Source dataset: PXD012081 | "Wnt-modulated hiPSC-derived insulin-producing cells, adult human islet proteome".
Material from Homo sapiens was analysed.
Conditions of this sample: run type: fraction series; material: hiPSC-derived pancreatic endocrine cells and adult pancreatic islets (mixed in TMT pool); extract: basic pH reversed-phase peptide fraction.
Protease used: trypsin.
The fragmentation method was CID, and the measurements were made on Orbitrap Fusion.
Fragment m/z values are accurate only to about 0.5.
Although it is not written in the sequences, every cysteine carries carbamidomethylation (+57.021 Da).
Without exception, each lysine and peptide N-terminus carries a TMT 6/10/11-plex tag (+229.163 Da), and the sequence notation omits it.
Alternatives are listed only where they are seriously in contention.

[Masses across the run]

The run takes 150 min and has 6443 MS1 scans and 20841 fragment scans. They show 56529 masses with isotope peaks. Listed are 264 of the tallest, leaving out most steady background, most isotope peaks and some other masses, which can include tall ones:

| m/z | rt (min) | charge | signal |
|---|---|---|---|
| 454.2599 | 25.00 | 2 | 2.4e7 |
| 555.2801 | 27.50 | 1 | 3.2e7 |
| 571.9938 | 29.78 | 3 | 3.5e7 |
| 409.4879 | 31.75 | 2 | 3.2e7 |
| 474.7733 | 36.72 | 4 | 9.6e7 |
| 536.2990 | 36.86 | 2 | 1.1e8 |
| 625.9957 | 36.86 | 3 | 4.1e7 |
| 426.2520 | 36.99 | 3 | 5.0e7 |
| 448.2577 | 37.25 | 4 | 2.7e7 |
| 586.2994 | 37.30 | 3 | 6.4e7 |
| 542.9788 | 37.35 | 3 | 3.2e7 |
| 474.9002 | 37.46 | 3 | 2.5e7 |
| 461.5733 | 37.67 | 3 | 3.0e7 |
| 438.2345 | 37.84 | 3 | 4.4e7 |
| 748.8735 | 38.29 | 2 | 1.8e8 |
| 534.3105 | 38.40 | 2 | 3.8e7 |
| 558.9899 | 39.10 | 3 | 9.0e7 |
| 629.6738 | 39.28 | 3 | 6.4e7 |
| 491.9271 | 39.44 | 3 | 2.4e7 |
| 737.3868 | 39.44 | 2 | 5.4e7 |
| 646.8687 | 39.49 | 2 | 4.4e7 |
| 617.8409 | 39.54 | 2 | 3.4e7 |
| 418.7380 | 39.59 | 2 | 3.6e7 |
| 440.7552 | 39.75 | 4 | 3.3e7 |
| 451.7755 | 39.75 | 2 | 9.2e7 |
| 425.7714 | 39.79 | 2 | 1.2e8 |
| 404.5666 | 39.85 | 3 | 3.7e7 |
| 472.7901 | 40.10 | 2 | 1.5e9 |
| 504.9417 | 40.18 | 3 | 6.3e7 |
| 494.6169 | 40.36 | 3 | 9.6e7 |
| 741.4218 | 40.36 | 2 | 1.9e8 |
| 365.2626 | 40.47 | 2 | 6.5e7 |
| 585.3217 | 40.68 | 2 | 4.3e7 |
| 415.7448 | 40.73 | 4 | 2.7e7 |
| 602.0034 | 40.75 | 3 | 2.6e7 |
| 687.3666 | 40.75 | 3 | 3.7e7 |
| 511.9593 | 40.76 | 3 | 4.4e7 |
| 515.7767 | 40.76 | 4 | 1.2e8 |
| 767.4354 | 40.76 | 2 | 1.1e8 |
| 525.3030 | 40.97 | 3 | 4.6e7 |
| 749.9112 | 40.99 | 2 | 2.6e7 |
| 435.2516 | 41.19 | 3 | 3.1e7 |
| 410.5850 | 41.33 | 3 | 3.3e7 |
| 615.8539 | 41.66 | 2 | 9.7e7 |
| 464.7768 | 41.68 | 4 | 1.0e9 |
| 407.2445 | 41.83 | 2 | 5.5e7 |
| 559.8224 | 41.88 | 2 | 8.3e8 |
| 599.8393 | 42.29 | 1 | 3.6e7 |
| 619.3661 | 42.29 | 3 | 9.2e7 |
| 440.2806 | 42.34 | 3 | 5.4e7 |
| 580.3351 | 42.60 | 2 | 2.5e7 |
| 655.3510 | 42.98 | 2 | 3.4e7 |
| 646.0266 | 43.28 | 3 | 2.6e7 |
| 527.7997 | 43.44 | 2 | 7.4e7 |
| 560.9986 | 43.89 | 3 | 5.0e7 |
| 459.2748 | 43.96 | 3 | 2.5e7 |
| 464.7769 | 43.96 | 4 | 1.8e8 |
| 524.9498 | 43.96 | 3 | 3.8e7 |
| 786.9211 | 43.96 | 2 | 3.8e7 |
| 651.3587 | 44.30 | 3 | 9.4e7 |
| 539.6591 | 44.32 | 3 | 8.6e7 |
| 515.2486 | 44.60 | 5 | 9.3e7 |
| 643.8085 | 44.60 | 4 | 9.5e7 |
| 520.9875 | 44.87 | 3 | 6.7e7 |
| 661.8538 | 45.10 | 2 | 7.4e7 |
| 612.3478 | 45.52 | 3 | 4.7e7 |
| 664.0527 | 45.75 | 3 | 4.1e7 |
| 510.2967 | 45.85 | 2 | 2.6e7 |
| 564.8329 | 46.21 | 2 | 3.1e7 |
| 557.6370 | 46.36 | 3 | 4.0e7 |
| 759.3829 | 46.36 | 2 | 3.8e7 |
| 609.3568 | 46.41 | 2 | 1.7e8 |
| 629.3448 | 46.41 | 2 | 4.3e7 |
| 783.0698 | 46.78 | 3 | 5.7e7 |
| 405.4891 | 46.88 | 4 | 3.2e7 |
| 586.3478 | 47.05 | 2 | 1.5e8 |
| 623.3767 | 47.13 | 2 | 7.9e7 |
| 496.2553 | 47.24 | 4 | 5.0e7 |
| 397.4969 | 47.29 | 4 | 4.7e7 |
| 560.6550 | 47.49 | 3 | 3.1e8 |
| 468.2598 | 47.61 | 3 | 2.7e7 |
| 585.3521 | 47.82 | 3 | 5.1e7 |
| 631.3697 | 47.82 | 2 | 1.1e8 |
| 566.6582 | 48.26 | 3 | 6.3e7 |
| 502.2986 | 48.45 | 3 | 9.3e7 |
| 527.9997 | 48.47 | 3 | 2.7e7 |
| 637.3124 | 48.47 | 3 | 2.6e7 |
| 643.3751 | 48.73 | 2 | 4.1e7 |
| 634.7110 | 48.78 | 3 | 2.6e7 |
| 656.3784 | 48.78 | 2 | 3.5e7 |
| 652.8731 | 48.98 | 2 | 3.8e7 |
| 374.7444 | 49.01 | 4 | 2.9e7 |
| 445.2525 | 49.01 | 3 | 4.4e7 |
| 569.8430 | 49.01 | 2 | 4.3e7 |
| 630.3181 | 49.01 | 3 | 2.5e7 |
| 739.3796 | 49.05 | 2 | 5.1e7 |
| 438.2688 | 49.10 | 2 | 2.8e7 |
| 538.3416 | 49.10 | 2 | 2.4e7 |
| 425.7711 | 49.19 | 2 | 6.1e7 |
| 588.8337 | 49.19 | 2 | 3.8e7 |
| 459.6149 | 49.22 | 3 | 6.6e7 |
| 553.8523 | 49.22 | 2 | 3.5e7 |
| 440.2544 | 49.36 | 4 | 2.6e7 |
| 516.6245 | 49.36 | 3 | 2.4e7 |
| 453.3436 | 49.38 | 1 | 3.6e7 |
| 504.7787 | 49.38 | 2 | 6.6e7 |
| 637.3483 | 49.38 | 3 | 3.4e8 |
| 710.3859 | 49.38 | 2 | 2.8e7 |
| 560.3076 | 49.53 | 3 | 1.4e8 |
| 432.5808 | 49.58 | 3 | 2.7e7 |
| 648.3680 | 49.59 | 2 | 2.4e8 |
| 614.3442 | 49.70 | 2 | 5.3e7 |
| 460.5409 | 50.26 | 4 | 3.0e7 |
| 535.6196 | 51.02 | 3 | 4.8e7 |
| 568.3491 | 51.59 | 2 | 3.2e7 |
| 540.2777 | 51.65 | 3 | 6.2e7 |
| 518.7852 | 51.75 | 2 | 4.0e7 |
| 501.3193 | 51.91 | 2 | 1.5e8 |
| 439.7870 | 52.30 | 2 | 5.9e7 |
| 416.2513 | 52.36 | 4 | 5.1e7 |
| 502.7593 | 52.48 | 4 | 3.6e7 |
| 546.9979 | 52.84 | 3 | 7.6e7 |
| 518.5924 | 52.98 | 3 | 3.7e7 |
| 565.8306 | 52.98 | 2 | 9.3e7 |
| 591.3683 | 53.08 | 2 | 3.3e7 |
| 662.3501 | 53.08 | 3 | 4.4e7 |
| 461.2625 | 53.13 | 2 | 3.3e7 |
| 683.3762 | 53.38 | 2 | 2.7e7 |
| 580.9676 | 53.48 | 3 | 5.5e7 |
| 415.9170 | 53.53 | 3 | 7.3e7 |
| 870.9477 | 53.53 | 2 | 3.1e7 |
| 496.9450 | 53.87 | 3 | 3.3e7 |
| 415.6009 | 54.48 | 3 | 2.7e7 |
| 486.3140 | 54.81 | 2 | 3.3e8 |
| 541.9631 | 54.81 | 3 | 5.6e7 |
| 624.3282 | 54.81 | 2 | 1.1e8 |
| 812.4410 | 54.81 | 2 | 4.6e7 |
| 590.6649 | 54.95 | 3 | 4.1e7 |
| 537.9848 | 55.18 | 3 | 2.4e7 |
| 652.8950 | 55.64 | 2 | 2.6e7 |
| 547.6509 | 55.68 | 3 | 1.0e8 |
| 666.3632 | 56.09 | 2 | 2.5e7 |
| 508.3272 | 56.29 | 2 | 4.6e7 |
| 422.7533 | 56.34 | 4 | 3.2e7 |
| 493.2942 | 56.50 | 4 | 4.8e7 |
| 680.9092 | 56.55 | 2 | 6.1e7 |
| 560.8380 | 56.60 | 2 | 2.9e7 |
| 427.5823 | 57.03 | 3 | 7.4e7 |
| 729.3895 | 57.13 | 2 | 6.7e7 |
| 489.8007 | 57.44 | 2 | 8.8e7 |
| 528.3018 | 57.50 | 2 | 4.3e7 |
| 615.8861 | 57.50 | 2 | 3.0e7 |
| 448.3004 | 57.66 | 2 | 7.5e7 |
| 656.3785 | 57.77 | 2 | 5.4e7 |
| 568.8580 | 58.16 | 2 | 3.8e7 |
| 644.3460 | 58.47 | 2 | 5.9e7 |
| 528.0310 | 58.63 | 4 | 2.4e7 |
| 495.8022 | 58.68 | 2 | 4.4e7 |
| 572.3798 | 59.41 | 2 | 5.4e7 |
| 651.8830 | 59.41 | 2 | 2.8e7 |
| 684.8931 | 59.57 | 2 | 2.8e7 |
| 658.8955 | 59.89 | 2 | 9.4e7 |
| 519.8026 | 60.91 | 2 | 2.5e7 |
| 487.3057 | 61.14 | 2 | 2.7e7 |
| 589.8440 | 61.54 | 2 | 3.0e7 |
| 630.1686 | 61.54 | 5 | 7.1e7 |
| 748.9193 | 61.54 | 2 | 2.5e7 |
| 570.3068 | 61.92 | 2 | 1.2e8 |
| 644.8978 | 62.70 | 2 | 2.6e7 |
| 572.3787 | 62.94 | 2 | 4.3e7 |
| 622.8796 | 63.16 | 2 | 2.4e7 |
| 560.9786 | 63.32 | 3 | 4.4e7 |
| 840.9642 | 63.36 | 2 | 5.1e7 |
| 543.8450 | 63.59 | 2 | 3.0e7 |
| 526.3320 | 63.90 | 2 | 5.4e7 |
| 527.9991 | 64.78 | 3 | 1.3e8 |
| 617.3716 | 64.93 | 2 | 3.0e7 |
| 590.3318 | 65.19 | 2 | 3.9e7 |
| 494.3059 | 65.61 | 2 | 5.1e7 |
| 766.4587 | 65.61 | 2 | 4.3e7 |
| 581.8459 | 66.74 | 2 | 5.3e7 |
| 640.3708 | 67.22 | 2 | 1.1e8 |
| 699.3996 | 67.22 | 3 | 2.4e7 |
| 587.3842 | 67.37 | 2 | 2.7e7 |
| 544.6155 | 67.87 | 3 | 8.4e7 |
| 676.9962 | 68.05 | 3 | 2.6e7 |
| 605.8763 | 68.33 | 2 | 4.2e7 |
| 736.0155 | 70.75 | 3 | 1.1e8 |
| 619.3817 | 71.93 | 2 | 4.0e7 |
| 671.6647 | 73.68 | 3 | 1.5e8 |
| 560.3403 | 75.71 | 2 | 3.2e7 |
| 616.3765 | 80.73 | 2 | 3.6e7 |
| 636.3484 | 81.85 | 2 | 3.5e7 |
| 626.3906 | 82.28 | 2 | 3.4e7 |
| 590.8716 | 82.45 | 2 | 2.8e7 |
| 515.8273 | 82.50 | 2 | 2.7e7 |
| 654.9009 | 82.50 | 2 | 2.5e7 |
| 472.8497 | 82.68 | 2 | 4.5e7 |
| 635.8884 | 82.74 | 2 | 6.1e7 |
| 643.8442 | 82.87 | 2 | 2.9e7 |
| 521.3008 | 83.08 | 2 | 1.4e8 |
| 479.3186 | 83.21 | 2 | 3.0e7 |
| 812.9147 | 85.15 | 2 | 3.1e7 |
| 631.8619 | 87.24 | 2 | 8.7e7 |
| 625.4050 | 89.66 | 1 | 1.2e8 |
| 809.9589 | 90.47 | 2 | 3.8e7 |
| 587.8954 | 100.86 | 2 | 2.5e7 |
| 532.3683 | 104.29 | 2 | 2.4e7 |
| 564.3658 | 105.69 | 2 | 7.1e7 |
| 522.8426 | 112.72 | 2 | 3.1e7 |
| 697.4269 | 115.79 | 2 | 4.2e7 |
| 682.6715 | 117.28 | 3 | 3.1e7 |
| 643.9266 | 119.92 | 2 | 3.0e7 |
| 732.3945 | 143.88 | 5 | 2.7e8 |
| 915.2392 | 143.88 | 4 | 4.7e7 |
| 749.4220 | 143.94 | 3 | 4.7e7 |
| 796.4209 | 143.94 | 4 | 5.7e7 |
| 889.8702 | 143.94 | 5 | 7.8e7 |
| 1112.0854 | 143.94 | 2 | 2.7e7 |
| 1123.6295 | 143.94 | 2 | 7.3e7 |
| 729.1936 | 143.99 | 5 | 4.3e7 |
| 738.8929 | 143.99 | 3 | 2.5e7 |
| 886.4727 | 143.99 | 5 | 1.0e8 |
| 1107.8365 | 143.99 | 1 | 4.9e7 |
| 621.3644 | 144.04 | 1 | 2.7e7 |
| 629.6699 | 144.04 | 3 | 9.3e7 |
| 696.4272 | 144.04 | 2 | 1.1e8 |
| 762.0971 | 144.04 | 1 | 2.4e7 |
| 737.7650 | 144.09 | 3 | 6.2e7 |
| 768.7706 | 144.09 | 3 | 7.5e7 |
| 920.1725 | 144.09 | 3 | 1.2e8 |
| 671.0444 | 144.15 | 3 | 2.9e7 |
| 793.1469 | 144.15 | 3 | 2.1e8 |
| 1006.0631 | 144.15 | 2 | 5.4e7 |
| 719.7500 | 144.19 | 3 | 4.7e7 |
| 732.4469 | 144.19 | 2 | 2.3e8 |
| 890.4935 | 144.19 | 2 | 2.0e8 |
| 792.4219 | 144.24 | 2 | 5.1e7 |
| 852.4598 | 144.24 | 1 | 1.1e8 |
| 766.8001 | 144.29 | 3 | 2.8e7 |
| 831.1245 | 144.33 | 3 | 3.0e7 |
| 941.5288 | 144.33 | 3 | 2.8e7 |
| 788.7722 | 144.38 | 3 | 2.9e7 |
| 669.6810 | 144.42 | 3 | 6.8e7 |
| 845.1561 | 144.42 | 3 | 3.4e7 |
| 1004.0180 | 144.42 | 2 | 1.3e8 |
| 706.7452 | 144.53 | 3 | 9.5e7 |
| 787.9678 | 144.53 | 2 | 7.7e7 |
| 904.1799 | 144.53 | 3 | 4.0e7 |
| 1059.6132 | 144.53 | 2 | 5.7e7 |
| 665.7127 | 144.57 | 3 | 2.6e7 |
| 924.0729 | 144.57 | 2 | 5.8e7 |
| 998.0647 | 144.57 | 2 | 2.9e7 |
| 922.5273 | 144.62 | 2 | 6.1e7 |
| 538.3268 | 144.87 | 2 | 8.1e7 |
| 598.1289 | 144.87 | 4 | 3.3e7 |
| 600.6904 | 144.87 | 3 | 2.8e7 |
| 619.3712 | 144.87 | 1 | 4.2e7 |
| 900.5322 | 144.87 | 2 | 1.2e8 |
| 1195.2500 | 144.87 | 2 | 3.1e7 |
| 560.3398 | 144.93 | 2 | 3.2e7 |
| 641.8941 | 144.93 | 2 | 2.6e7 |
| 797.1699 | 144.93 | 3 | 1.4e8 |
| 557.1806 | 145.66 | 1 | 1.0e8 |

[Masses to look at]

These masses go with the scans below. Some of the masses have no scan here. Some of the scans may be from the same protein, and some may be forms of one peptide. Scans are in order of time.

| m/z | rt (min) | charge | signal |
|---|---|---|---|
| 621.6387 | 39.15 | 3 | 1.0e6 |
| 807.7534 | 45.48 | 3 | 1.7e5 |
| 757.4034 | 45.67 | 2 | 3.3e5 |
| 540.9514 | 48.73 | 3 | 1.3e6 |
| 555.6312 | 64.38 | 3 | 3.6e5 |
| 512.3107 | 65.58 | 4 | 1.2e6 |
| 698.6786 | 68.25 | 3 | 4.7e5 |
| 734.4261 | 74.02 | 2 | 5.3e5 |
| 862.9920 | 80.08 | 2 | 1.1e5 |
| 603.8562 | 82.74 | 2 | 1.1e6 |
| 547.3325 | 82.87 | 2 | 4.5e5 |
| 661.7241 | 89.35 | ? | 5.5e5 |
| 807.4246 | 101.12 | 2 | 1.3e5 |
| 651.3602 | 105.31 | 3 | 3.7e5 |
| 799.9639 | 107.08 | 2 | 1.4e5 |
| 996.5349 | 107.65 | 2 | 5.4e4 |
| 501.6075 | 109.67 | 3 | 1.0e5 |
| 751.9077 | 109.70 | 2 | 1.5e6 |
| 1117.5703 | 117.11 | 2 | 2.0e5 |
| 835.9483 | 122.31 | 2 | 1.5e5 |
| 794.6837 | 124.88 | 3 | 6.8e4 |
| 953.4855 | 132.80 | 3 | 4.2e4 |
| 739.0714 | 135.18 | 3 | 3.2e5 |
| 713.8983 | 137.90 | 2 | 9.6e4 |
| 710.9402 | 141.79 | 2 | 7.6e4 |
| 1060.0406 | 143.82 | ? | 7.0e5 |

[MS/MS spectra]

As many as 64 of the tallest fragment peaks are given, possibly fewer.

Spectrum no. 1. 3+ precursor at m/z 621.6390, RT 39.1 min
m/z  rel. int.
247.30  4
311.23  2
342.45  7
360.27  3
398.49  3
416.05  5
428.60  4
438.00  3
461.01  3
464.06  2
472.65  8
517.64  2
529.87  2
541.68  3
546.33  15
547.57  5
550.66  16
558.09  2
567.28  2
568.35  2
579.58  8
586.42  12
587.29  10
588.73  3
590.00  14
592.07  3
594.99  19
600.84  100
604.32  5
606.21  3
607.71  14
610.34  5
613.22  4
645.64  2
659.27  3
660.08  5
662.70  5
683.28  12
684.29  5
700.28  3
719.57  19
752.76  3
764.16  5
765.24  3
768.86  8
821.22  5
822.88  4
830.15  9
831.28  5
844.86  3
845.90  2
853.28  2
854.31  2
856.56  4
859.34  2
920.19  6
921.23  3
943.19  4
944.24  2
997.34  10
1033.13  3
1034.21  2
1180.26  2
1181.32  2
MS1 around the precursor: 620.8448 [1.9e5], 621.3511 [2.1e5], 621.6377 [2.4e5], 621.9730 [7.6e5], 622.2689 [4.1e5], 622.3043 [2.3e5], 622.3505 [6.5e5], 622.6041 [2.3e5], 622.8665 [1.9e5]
Matched peaks: y(5) = 546.33, y(6) +H = 683.28, y(7) +F = 830.15, y(8) +L = 943.19, y(8) 2+ = 472.65, y(10) 2+ +GV = 550.66, y(11) 2+ +D = 607.71, y(13) 2+ +QG = 700.28, b(2) +SM(ox) = 464.06, b(3) +Q = 592.07, b(5) +GD = 764.16, b(6) +G = 821.22, b(7) +V = 920.19, b(10) 2+ +LFH = 659.27, b(14) 2+ = 844.86, y(6) isotope = 684.29, b(5) isotope = 765.24, y(7) isotope = 831.28, b(7) isotope = 921.23, y(8) isotope = 944.24
Assignment: SM(ox)QGDGVLFHGEGQR (0.99)

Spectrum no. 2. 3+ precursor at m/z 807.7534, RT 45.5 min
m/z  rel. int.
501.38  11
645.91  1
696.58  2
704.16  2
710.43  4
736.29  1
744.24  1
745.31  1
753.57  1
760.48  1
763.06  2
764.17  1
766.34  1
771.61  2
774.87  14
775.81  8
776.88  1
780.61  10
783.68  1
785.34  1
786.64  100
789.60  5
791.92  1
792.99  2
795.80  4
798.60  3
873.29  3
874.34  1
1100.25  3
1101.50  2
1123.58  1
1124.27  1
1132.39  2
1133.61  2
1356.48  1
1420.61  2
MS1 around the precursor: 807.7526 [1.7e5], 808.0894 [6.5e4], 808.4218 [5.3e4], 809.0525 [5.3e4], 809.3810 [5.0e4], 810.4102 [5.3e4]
Matched peaks: y(7) = 873.29, y(12) = 1420.61, b(5) 2+ = 501.38, b(9) 2+ = 710.43, b(10) 2+ +E = 774.87, y(7) isotope = 874.34
Assignment: QKNGDTSTEEPM(ox)LNVQR (0.90)

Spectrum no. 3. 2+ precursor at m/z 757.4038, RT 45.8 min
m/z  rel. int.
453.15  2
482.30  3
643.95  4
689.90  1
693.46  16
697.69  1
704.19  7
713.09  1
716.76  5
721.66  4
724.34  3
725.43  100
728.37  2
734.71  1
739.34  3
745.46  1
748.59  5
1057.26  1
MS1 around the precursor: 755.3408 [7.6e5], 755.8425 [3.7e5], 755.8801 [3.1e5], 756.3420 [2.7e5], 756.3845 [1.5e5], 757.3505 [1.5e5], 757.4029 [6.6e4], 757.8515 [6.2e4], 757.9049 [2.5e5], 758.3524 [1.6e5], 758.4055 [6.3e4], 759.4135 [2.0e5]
Matched peaks: no assignments
Assignment: unknown

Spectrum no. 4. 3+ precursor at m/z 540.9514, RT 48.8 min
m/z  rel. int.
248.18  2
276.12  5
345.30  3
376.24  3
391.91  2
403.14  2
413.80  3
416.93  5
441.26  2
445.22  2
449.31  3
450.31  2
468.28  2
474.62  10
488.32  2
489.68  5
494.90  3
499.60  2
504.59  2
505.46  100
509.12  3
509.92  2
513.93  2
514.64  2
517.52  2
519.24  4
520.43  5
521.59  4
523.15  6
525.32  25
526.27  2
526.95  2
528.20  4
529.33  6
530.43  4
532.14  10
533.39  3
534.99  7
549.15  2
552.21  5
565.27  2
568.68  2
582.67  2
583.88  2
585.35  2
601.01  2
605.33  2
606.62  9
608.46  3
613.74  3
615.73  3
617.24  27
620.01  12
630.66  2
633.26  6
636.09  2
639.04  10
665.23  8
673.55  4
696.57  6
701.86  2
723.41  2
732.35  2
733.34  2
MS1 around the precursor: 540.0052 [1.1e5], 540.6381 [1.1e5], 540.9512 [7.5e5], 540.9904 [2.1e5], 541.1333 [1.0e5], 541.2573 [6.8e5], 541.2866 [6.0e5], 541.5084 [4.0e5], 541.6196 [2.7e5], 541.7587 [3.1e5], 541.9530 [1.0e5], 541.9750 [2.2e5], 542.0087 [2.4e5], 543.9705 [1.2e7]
Matched peaks: no assignments
Assignment: none found

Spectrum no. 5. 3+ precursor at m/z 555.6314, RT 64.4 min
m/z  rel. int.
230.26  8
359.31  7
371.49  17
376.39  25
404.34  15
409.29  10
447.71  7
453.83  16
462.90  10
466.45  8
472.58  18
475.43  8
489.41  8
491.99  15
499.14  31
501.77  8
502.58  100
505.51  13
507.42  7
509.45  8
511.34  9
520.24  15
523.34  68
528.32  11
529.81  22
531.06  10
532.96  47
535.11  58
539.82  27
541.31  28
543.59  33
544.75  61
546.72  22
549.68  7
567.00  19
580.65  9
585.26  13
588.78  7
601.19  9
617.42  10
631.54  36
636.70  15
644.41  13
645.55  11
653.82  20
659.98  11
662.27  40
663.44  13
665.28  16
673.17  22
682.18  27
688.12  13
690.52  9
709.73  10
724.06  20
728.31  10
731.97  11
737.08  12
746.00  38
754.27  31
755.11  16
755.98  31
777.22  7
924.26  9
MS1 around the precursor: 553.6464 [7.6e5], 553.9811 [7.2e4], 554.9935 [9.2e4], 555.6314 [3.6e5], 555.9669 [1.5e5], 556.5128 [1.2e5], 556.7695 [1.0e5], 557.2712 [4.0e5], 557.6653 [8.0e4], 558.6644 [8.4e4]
Matched peaks: y(3) +TQR = 404.34, y(4) +E = 532.96, y(5) +E = 662.27, y(6) +D = 777.22, y(7) +F = 924.26, y(7) 2+ = 462.90, y(10) 2+ +LIR = 653.82, b(1) +E = 359.31, b(3) +LI = 585.26, b(4) 2+ +R = 371.49, b(6) 2+ +FD = 502.58, b(7) 2+ +E = 567.00, b(8) 2+ +E = 631.54, b(9) 2+ +T = 682.18, b(10) 2+ +Q = 746.00, precursor-H2O 3+ = 549.68, y(5) isotope = 663.44
Assignment: ELIRFDEETQR (0.99)

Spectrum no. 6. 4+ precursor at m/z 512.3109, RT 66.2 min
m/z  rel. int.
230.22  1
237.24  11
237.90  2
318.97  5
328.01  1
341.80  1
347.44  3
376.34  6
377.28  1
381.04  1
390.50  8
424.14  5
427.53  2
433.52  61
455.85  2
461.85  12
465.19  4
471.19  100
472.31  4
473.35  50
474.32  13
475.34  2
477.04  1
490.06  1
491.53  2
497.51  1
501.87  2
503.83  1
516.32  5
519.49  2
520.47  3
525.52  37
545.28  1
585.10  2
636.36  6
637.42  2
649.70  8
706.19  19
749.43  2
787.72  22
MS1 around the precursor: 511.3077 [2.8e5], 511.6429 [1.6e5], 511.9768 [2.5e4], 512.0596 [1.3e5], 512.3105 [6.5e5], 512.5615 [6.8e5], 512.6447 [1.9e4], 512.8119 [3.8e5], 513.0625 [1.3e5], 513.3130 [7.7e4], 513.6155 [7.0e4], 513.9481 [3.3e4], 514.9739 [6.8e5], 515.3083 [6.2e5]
Matched peaks: y(1) +K = 376.34, y(2) +P = 473.35, y(2) 2+ = 237.24, y(3) +Y = 636.36, y(3) 2+ = 318.97, y(7) 3+ = 455.85, b(5) 2+ = 520.47, b(5) 3+ = 347.44, b(7) 2+ +EE = 649.70, b(7) 3+ = 433.52, b(8) 2+ +L = 706.19, b(8) 3+ = 471.19, b(9) 2+ +Y = 787.72, b(9) 3+ = 525.52, y(1) isotope = 377.28, y(2) isotope = 474.32, y(3) isotope = 637.42
Assignment: LTTHKEELYPK (0.99)

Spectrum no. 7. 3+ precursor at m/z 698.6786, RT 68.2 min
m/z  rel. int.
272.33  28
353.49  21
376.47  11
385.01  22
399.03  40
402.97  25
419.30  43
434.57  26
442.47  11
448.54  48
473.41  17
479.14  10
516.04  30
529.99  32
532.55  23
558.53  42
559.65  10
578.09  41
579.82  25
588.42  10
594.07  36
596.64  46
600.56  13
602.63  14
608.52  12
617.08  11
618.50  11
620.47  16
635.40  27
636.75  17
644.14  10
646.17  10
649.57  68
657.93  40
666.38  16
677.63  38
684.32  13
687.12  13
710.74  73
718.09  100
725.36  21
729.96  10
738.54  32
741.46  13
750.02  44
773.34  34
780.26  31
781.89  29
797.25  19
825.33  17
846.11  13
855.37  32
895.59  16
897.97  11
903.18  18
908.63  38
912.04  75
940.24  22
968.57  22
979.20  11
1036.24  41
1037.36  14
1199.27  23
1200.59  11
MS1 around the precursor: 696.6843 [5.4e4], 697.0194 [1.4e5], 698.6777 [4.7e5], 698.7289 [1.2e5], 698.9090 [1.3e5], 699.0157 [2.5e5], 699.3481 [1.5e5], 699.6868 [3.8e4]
Matched peaks: y(2) +PR = 272.33, y(4) +SN = 473.41, y(5) +F = 620.47, y(6) +C = 780.26, y(7) +Q = 908.63, y(10) 2+ +YGA = 600.56, y(12) 2+ +CV = 729.96, b(2) +VL = 442.47, b(5) 2+ +HGC = 399.03, b(6) +V = 895.59, b(6) 2+ = 448.54, b(7) 2+ +Y = 529.99, b(8) 2+ +G = 558.53, b(9) 2+ +A = 594.07, b(10) 2+ +Q = 657.93, b(13) 2+ +CFS = 855.37, b(14) 2+ +N = 912.04, b(4)-H2O = 618.50, b(13)-H2O 2+ = 846.11, b(14)-H2O 2+ = 903.18
Assignment: VLHGCVYGAQCFSNPR (0.99)

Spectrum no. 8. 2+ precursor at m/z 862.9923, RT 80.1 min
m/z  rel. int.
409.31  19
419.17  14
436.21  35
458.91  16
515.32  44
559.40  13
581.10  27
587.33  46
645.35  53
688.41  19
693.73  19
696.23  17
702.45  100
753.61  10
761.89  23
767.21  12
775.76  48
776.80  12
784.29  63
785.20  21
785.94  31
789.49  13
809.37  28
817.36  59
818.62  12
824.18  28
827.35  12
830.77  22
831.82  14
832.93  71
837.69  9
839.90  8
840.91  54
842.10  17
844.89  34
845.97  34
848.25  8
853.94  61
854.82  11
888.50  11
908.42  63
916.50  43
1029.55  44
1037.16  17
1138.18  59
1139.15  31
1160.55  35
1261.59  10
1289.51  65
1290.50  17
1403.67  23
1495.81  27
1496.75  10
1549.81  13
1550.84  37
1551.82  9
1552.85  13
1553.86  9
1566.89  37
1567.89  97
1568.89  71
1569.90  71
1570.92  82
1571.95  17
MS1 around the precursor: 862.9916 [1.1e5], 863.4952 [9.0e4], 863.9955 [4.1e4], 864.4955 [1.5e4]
Matched peaks: y(3) +NFR = 436.21, y(5) +ME = 696.23, y(6) +L = 809.37, y(7) +V = 908.42, y(8) +E = 1037.16, y(9) +T = 1138.18, b(1) +K = 587.33, b(2) +T = 688.41, b(3) +E = 817.36, b(4) +V = 916.50, b(5) +L = 1029.55, b(5) 2+ = 515.32, b(6) +M = 1160.55, b(7) +E = 1289.51, b(7) 2+ = 645.35, b(8) +N = 1403.67, b(8) 2+ = 702.45, b(9) +F = 1550.84, y(3)-NH3 = 419.17, a(1) = 559.40, a(3) = 789.49, a(4) = 888.50, precursor-H2O 2+ = 853.94, y(9) isotope = 1139.15, b(7) isotope = 1290.50, b(9) isotope = 1551.82
Assignment: KTEVLMENFR (0.99)

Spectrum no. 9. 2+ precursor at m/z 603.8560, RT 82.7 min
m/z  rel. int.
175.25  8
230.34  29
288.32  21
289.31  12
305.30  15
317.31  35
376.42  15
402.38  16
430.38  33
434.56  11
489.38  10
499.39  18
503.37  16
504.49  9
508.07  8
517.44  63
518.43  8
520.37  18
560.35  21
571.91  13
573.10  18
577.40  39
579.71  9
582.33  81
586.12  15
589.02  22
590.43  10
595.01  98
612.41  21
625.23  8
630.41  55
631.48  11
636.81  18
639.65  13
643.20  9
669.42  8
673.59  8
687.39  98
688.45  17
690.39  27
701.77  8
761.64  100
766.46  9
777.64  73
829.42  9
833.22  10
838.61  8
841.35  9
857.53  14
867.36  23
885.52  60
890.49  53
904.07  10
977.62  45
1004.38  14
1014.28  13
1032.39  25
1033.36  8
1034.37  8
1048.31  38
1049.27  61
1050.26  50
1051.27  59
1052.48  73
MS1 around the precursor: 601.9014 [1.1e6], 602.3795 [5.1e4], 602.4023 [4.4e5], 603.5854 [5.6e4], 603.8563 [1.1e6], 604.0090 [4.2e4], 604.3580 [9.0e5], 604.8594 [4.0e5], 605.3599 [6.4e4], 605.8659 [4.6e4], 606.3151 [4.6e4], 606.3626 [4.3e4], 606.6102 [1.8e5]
Matched peaks: y(1) +R = 175.25, y(4) +PTF = 520.37, y(5) +G = 577.40, y(6) +L = 690.39, y(7) +S = 777.64, y(8) +L = 890.49, b(1) +S = 317.31, b(2) +L = 430.38, b(3) +S = 517.44, b(4) +L = 630.41, b(5) +G = 687.39, b(7) +PT = 885.52, y(5)-NH3 = 560.35, b(3)-H2O = 499.39, b(4)-H2O = 612.41, b(5)-H2O = 669.42, b(6)-H2O = 766.46, a(2) = 402.38, a(3) = 489.38, precursor-H2O 2+ = 595.01, b(3) isotope = 518.43, b(4) isotope = 631.48, b(5) isotope = 688.45
Assignment: SLSLGPTFR (0.99)

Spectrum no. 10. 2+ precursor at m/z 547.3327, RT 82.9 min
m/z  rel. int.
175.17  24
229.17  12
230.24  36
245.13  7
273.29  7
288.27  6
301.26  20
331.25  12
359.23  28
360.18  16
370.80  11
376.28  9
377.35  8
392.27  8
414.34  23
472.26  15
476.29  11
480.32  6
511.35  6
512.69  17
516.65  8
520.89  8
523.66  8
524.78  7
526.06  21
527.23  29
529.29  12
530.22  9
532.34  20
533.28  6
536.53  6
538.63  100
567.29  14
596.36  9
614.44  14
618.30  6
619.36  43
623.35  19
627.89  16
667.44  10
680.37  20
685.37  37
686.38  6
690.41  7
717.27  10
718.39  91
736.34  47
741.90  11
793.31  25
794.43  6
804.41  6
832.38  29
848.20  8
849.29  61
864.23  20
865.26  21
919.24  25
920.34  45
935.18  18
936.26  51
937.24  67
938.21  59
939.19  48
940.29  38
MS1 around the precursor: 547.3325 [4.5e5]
Matched peaks: y(1) +R = 175.17, y(4) +AFS = 480.32, y(5) +S = 567.29, y(6) +I = 680.37, y(7) +L = 793.31, b(1) +A = 301.26, b(2) +L = 414.34, b(3) +I = 527.23, b(4) +S = 614.44, b(5) +A = 685.37, b(6) +F = 832.38, y(2)-NH3 = 245.13, b(4)-H2O = 596.36, b(5)-H2O = 667.44, a(1) = 273.29, a(6) = 804.41, precursor-H2O 2+ = 538.63, b(5) isotope = 686.38, y(7) isotope = 794.43
Assignment: ALISAFSR (0.99)

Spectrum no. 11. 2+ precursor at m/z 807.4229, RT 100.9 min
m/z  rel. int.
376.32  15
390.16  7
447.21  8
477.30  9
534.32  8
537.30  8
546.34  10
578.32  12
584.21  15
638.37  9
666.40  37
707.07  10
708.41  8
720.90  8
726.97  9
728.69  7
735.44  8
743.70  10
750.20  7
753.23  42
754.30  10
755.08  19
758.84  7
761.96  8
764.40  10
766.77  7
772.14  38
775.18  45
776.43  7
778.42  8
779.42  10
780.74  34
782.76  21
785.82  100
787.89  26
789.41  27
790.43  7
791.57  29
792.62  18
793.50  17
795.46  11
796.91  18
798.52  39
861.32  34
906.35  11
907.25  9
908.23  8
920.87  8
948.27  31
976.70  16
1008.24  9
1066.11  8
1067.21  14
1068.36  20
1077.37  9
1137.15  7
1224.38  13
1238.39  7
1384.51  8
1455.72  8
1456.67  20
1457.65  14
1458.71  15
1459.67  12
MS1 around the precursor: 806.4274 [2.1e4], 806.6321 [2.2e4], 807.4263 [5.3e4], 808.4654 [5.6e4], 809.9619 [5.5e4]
Matched peaks: y(1) +K = 376.32, y(2) +T = 477.30, y(3) +T = 578.32, y(4) +W = 764.40, y(5) +P = 861.32, y(6) +S = 948.27, y(7) +E = 1077.37, y(8) +F = 1224.38, b(1) +C = 390.16, b(2) +F = 537.30, b(3) +E = 666.40, b(4) +S = 753.23, b(8) = 1238.39, a(3) = 638.37, precursor-H2O 2+ = 798.52, b(4) isotope = 754.30
Assignment: CFESPWTTK (0.99)

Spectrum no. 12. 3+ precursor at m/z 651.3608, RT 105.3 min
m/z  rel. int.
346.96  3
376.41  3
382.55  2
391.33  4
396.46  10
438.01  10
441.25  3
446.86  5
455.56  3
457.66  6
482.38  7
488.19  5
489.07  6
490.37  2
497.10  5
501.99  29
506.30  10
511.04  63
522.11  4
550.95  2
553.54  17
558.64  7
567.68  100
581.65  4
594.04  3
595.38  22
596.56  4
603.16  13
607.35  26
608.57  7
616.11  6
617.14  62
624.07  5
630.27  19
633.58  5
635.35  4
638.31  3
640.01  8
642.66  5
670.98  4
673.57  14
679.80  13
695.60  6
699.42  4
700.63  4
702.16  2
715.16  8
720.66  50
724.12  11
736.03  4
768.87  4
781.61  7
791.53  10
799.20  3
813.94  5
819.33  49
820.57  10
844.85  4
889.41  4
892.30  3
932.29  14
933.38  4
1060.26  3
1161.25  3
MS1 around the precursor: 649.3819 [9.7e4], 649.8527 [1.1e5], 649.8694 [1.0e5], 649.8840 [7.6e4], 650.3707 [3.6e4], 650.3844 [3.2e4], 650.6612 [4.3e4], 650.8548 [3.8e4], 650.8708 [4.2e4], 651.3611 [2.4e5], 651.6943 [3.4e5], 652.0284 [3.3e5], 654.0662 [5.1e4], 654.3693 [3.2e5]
Matched peaks: y(3) +TDR = 391.33, y(4) +D = 506.30, y(5) +T = 607.35, y(6) +I = 720.66, y(7) +V = 819.33, y(12) 2+ = 679.80, y(13) 2+ +L = 736.03, b(2) +DH = 482.38, b(3) +L = 595.38, b(5) +PV = 791.53, b(5) 2+ = 396.46, b(6) 2+ +T = 446.86, b(7) 2+ +Q = 511.04, b(8) 2+ +I = 567.68, b(9) 2+ +V = 617.14, b(10) 2+ +I = 673.57, b(11) 2+ +T = 724.12, b(12) 2+ +D = 781.61, b(6)-H2O 2+ = 438.01, b(7)-H2O 2+ = 501.99, b(3) isotope = 596.56
Assignment: DHLPVTQIVITDTDR (0.99)

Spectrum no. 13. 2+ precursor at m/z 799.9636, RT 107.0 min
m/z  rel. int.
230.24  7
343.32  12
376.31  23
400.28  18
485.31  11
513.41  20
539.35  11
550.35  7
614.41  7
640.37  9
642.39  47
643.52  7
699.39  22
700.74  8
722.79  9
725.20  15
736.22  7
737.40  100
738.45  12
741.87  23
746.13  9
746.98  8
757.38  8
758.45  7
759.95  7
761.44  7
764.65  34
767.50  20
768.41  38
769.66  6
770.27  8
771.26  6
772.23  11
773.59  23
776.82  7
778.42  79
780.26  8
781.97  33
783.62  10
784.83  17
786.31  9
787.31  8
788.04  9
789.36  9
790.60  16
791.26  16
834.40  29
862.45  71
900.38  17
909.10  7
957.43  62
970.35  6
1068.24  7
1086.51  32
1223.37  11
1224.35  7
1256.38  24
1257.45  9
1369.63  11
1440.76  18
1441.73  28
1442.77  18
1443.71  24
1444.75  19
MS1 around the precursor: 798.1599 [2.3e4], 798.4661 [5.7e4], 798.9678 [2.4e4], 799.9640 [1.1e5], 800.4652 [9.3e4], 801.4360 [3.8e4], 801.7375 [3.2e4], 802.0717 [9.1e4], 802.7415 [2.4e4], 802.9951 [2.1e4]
Matched peaks: y(1) +K = 376.31, y(2) +Y = 539.35, y(3) +T = 640.37, y(4) +P = 737.40, y(5) +Y = 900.38, y(6) +G = 957.43, y(7) +E = 1086.51, b(1) +L = 343.32, b(2) +G = 400.28, b(3) +I = 513.41, b(4) +E = 642.39, b(5) +G = 699.39, b(6) +Y = 862.45, a(3) = 485.31, a(4) = 614.41, precursor-H2O 2+ = 791.26, b(4) isotope = 643.52, y(4) isotope = 738.45
Assignment: LGIEGYPTYK (0.99)

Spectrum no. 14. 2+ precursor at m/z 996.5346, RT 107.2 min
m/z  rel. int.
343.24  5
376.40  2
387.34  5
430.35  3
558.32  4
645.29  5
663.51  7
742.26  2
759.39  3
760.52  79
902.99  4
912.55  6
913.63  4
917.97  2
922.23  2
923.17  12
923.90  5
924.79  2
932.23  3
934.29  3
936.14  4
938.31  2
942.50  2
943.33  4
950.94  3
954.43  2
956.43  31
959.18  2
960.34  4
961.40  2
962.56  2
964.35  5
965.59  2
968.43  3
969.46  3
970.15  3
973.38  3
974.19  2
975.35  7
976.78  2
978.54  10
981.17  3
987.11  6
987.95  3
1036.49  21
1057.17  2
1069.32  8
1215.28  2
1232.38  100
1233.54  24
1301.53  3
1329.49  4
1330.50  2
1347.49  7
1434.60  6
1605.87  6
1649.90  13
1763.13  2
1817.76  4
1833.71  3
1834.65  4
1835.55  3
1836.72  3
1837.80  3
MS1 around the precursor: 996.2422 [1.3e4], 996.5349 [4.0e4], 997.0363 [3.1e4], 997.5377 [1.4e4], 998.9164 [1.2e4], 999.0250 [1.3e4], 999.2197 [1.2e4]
Matched peaks: y(3) +VLR = 387.34, y(8) = 956.43, y(9) +I = 1069.32, y(10) +Y = 1232.38, y(11) +N(deam) = 1347.49, y(12) +S = 1434.60, y(14) +SQ = 1649.90, b(1) +I = 343.24, b(3) +SQ = 558.32, b(4) +S = 645.29, b(5) +N(deam) = 760.52, b(6) +Y = 923.17, b(7) +I = 1036.49, b(12) = 1605.87, b(14) +VL = 1817.76, y(8)-H2O = 938.31, y(11)-H2O = 1329.49, b(5)-H2O = 742.26, y(10) isotope = 1233.54, y(11)-H2O isotope = 1330.50
Assignment: ISQSN(deam)YIPTQQDVLR (0.98)

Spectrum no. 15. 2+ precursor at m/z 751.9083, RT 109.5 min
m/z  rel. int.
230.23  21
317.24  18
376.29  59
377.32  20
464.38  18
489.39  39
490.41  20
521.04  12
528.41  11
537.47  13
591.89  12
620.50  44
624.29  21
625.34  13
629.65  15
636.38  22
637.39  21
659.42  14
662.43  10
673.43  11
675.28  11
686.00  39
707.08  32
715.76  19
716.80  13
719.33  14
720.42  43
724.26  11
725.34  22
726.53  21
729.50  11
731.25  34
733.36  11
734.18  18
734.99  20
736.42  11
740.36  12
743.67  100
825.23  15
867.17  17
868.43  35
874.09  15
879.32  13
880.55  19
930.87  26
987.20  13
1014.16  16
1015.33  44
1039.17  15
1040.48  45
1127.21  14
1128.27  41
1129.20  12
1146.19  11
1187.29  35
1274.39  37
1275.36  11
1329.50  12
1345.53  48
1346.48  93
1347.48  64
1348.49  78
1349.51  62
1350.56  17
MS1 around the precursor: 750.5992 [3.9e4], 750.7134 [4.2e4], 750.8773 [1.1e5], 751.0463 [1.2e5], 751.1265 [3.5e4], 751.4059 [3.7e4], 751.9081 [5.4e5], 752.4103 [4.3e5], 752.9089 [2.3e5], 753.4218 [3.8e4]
Matched peaks: y(1) +K = 376.29, y(2) +L = 489.39, y(3) +F = 636.38, y(5) +EN = 879.32, b(1) +S = 317.24, b(2) +F = 464.38, b(3) +C = 624.29, y(4)-NH3 = 733.36, y(1) isotope = 377.32
Assignment: SFCENFLK (0.99)

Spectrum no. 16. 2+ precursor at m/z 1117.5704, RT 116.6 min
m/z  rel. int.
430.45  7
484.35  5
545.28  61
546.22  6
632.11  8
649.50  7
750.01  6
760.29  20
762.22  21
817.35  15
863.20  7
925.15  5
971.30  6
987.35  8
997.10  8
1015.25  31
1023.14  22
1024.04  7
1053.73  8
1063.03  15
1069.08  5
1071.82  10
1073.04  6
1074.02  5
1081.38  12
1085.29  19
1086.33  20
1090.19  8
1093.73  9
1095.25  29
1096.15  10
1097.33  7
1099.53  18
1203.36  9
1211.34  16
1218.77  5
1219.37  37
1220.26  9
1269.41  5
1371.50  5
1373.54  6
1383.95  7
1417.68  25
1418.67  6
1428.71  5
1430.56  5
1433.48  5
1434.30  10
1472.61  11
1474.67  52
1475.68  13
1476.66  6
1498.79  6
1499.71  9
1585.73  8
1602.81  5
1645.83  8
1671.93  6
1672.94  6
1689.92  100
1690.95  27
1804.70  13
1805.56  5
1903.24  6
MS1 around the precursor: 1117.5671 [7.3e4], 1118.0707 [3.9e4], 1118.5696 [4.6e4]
Matched peaks: y(6) = 762.22, y(7) +T = 863.20, y(8) +C = 1023.14, y(10) +PV = 1219.37, y(12) +PT = 1417.68, y(13) +G = 1474.67, y(14) +Q = 1602.81, y(15) +S = 1689.92, y(16) +D = 1804.70, b(3) +TVD = 545.28, b(4) +S = 632.11, b(5) +Q = 760.29, b(6) +G = 817.35, b(8) +PT = 1015.25, b(10) +PV = 1211.34, b(11) +C = 1371.50, b(12) +T = 1472.61, y(14)-NH3 = 1585.73, a(8) = 987.35, y(8) isotope = 1024.04, y(10) isotope = 1220.26, y(12) isotope = 1418.67, y(13) isotope = 1475.68, y(15) isotope = 1690.95, y(16) isotope = 1805.56
Assignment: TVDSQGPTPVCTPTFLER (0.99)

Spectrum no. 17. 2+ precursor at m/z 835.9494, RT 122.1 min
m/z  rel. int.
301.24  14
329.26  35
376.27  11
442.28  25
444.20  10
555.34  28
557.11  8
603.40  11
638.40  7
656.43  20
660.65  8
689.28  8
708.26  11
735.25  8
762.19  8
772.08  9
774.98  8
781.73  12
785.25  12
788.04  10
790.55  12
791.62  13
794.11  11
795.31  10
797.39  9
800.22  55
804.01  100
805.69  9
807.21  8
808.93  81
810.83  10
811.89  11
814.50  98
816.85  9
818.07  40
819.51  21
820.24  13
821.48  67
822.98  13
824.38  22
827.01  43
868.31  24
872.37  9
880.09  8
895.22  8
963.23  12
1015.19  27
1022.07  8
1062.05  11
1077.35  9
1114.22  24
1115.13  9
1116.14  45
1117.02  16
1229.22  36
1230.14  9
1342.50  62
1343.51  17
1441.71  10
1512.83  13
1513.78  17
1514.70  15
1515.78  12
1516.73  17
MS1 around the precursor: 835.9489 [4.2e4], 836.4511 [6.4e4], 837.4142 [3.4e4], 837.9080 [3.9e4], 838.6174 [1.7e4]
Matched peaks: y(6) = 708.26, y(7) +C = 868.31, y(8) +F = 1015.19, y(9) +T = 1116.14, y(10) +L = 1229.22, y(11) +L = 1342.50, b(1) +V = 329.26, b(2) +L = 442.28, b(3) +L = 555.34, b(4) +T = 656.43, b(7) +FCN = 1077.35, b(4)-H2O = 638.40, a(1) = 301.24, precursor-H2O 2+ = 827.01, y(9) isotope = 1117.02, y(10) isotope = 1230.14, y(11) isotope = 1343.51
Assignment: VLLTFCNQYGAR (0.99)

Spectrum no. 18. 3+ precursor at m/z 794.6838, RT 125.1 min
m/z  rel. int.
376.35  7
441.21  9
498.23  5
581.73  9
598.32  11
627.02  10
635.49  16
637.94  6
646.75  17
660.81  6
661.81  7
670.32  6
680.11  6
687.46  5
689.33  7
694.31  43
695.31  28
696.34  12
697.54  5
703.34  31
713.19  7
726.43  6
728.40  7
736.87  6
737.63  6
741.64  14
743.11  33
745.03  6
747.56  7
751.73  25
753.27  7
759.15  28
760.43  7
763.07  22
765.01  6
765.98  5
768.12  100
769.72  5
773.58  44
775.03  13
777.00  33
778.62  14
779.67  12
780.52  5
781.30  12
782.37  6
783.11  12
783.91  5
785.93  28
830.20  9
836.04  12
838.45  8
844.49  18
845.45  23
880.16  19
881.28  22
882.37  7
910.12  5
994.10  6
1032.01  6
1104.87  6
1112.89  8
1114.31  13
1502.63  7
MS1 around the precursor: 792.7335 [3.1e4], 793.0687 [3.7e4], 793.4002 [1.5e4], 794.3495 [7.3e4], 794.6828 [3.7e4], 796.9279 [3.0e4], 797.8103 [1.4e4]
Matched peaks: no assignments
Assignment: not identified

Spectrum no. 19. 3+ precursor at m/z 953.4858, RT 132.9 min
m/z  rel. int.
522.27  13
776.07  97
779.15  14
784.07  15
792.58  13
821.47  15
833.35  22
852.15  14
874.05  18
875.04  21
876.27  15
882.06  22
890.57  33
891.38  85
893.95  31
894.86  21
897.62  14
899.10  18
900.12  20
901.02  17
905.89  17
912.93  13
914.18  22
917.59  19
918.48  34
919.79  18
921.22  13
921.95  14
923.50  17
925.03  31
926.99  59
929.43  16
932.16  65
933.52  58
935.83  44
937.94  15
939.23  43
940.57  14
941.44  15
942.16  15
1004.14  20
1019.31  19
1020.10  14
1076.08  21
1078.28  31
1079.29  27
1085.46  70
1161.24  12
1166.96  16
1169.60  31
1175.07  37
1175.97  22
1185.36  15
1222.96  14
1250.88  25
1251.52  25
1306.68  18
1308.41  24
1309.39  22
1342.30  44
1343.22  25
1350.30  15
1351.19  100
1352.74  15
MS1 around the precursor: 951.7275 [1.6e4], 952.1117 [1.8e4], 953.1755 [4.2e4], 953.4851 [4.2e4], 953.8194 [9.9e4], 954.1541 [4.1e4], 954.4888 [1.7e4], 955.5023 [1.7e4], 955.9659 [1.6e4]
Matched peaks: y(4) = 522.27, y(9) = 1078.28, y(11) 2+ +KD = 776.07, y(15) 2+ = 1004.14, y(18) 2+ +AYE = 1185.36, b(5) = 852.15, b(9) = 1308.41, b(11) 2+ +KD = 891.38, b(13) 2+ +QE = 1019.31, b(14) 2+ +L = 1076.08, b(19) 2+ = 1342.30, y(12) 2+ or b(10) 2+ = 833.35, y(19) 2+ or b(17) 2+ = 1250.88, b(9) isotope = 1309.39
Assignment: QMAYENLNDKDQELGEYLAR (0.99)

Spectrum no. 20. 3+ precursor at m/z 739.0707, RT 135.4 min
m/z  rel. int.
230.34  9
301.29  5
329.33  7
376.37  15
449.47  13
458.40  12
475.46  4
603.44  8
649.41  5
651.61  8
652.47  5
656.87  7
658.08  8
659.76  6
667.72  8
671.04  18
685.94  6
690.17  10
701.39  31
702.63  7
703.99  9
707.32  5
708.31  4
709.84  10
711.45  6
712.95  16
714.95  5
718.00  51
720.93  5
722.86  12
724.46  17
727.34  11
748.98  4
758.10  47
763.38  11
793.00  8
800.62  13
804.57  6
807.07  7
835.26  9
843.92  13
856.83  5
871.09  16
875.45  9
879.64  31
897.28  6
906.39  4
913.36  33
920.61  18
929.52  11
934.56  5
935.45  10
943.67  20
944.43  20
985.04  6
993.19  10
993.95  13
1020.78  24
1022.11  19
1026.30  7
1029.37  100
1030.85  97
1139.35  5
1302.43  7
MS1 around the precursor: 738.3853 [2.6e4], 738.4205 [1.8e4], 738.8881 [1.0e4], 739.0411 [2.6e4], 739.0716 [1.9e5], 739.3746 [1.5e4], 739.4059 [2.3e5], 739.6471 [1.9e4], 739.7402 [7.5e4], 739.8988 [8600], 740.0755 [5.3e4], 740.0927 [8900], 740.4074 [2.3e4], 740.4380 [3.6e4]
Matched peaks: y(1) +K = 376.37, y(2) +V = 475.46, y(4) +GA = 603.44, y(6) +NS = 804.57, y(7) +A = 875.45, y(12) 2+ = 758.10, y(14) 2+ +GD = 843.92, y(15) 2+ +A = 879.64, b(1) +V = 329.33, b(2) +E = 458.40, b(5) +AGD = 701.39, b(6) +V = 800.62, b(7) +I = 913.36, b(10) 2+ +YIE(na) = 671.04, b(12) 2+ +AN = 763.38, b(16) 2+ = 920.61, y(12)-H2O 2+ = 748.98, a(1) = 301.29, y(14)-H2O 2+ or b(14) 2+ = 835.26
Assignment: VEAGDVIYIEANSGAVK with a sodium ion in place of a proton (+21.982 Da); the site is not settled (0.90)

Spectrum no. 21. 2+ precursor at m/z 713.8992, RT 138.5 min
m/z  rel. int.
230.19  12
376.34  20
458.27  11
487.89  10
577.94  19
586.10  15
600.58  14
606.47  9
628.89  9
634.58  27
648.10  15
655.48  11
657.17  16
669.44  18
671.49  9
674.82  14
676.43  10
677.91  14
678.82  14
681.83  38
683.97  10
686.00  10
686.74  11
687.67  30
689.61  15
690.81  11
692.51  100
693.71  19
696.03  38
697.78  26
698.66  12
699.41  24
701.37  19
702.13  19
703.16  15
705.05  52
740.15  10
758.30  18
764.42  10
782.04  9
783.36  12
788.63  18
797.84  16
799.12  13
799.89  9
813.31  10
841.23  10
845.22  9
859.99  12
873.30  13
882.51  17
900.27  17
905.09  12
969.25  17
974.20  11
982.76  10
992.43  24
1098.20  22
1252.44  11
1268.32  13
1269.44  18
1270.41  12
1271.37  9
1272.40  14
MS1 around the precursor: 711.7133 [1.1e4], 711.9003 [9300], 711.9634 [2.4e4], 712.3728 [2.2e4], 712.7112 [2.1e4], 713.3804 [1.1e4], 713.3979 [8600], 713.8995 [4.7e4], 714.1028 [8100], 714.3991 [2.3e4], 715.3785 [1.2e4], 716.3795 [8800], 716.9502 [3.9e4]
Matched peaks: y(7) = 841.23, y(8) +Q = 969.25, b(2) +VE = 458.27, b(3) +Q = 586.10, b(5) +TA = 758.30, b(7) +FS = 992.43, b(9) +FL = 1252.44, y(5) or b(4)-H2O = 669.44, y(6) or b(5)-H2O = 740.15, precursor-H2O 2+ = 705.05
Assignment: VEQTAFSFLR (0.99)

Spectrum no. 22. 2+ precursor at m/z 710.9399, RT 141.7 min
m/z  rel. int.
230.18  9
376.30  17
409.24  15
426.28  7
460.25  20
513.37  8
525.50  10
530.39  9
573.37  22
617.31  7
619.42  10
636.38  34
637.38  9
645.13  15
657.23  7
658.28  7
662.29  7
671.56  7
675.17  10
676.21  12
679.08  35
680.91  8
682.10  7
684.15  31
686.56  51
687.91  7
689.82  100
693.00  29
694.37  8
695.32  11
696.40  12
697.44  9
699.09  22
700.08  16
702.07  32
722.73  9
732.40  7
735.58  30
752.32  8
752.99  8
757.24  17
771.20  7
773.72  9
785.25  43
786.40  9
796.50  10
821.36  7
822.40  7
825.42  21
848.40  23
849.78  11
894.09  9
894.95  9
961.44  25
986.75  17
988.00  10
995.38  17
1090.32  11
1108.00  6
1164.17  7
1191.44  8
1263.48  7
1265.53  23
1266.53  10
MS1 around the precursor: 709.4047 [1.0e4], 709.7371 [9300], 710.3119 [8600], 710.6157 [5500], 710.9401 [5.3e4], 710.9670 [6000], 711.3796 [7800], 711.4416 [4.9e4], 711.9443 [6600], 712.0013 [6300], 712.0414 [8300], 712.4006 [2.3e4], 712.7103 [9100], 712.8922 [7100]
Matched peaks: y(4) = 426.28, y(6) +PL = 636.38, y(7) +V = 735.58, y(8) +L = 848.40, y(9) +L = 961.44, b(2) +TE = 460.25, b(3) +L = 573.37, b(4) +L = 686.56, b(5) +V = 785.25, y(4)-NH3 = 409.24, y(6)-NH3 = 619.42, a(4) = 658.28, precursor-H2O 2+ = 702.07, y(6) isotope = 637.38, b(5) isotope = 786.40
Assignment: TELLVPLPGPR (0.99)

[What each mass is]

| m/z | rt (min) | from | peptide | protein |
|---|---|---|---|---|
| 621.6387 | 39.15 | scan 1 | SM(ox)QGDGVLFHGEGQR | CNTNAP5 |
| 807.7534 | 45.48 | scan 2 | QKNGDTSTEEPM(ox)LNVQR | MRPS34 |
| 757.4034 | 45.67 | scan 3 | unlabelled | - |
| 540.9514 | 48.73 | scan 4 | unlabelled | - |
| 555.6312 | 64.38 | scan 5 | ELIRFDEETQR | LIMK1 |
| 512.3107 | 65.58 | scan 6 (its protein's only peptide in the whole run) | LTTHKEELYPK | MSTO1 (rests on one peptide) |
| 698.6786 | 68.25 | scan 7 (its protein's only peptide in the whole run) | VLHGCVYGAQCFSNPR | RALGAPA1 (rests on one peptide) |
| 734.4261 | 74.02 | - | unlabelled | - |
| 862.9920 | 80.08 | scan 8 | KTEVLMENFR | RUVBL1 |
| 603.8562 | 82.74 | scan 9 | SLSLGPTFR | RIPOR1 |
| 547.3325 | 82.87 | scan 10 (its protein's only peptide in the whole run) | ALISAFSR | TESK2 (or a close relative) (rests on one peptide) |
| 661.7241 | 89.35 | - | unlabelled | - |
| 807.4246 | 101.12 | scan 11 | CFESPWTTK | LRRC8D |
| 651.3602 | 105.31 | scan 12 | DHLPVTQIVITDTDR | CNTNAP5 |
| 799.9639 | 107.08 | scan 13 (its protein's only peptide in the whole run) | LGIEGYPTYK | BTBD10 (rests on one peptide) |
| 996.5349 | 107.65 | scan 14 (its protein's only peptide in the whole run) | ISQSN(deam)YIPTQQDVLR | GNAI3 (rests on one peptide) |
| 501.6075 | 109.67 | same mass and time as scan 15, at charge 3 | SFCENFLK | USP24 |
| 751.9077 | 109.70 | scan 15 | SFCENFLK | USP24 |
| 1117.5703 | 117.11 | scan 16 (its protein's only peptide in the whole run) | TVDSQGPTPVCTPTFLER | NIFK (rests on one peptide) |
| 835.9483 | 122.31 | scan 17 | VLLTFCNQYGAR | RIPOR1 |
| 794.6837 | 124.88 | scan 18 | unlabelled | - |
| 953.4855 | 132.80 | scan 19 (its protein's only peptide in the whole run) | QMAYENLNDKDQELGEYLAR | SCG2 (rests on one peptide) |
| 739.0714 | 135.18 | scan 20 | VEAGDVIYIEANSGAVK + a sodium ion in place of a proton (+21.982 Da) (site open) | RUVBL1 |
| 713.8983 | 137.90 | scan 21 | VEQTAFSFLR | LRRC8D |
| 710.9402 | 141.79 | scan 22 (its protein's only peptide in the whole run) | TELLVPLPGPR | CRYBG2 (rests on one peptide) |
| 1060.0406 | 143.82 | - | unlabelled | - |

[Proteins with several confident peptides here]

- Scans 1 and 12: 2 peptides of Contactin-associated protein-like 5 (CNTNAP5, Q8WYK1). These scans cover residues 211-225 and 755-769 of its 1306 residues.
- Scans 8 and 20: 2 peptides of RuvB-like 1 (RUVBL1, Q9Y265). These scans cover residues 108-117 and 185-201 of its 456 residues.
- Scans 9 and 17: 2 peptides of Rho family-interacting cell polarization regulator 1 (RIPOR1, Q6ZS17). These scans cover residues 992-1003 and 1123-1131 of its 1223 residues.
- Scans 11 and 21: 2 peptides of Volume-regulated anion channel subunit LRRC8D (LRRC8D, Q7L1W4). These scans cover residues 203-211 and 527-536 of its 858 residues.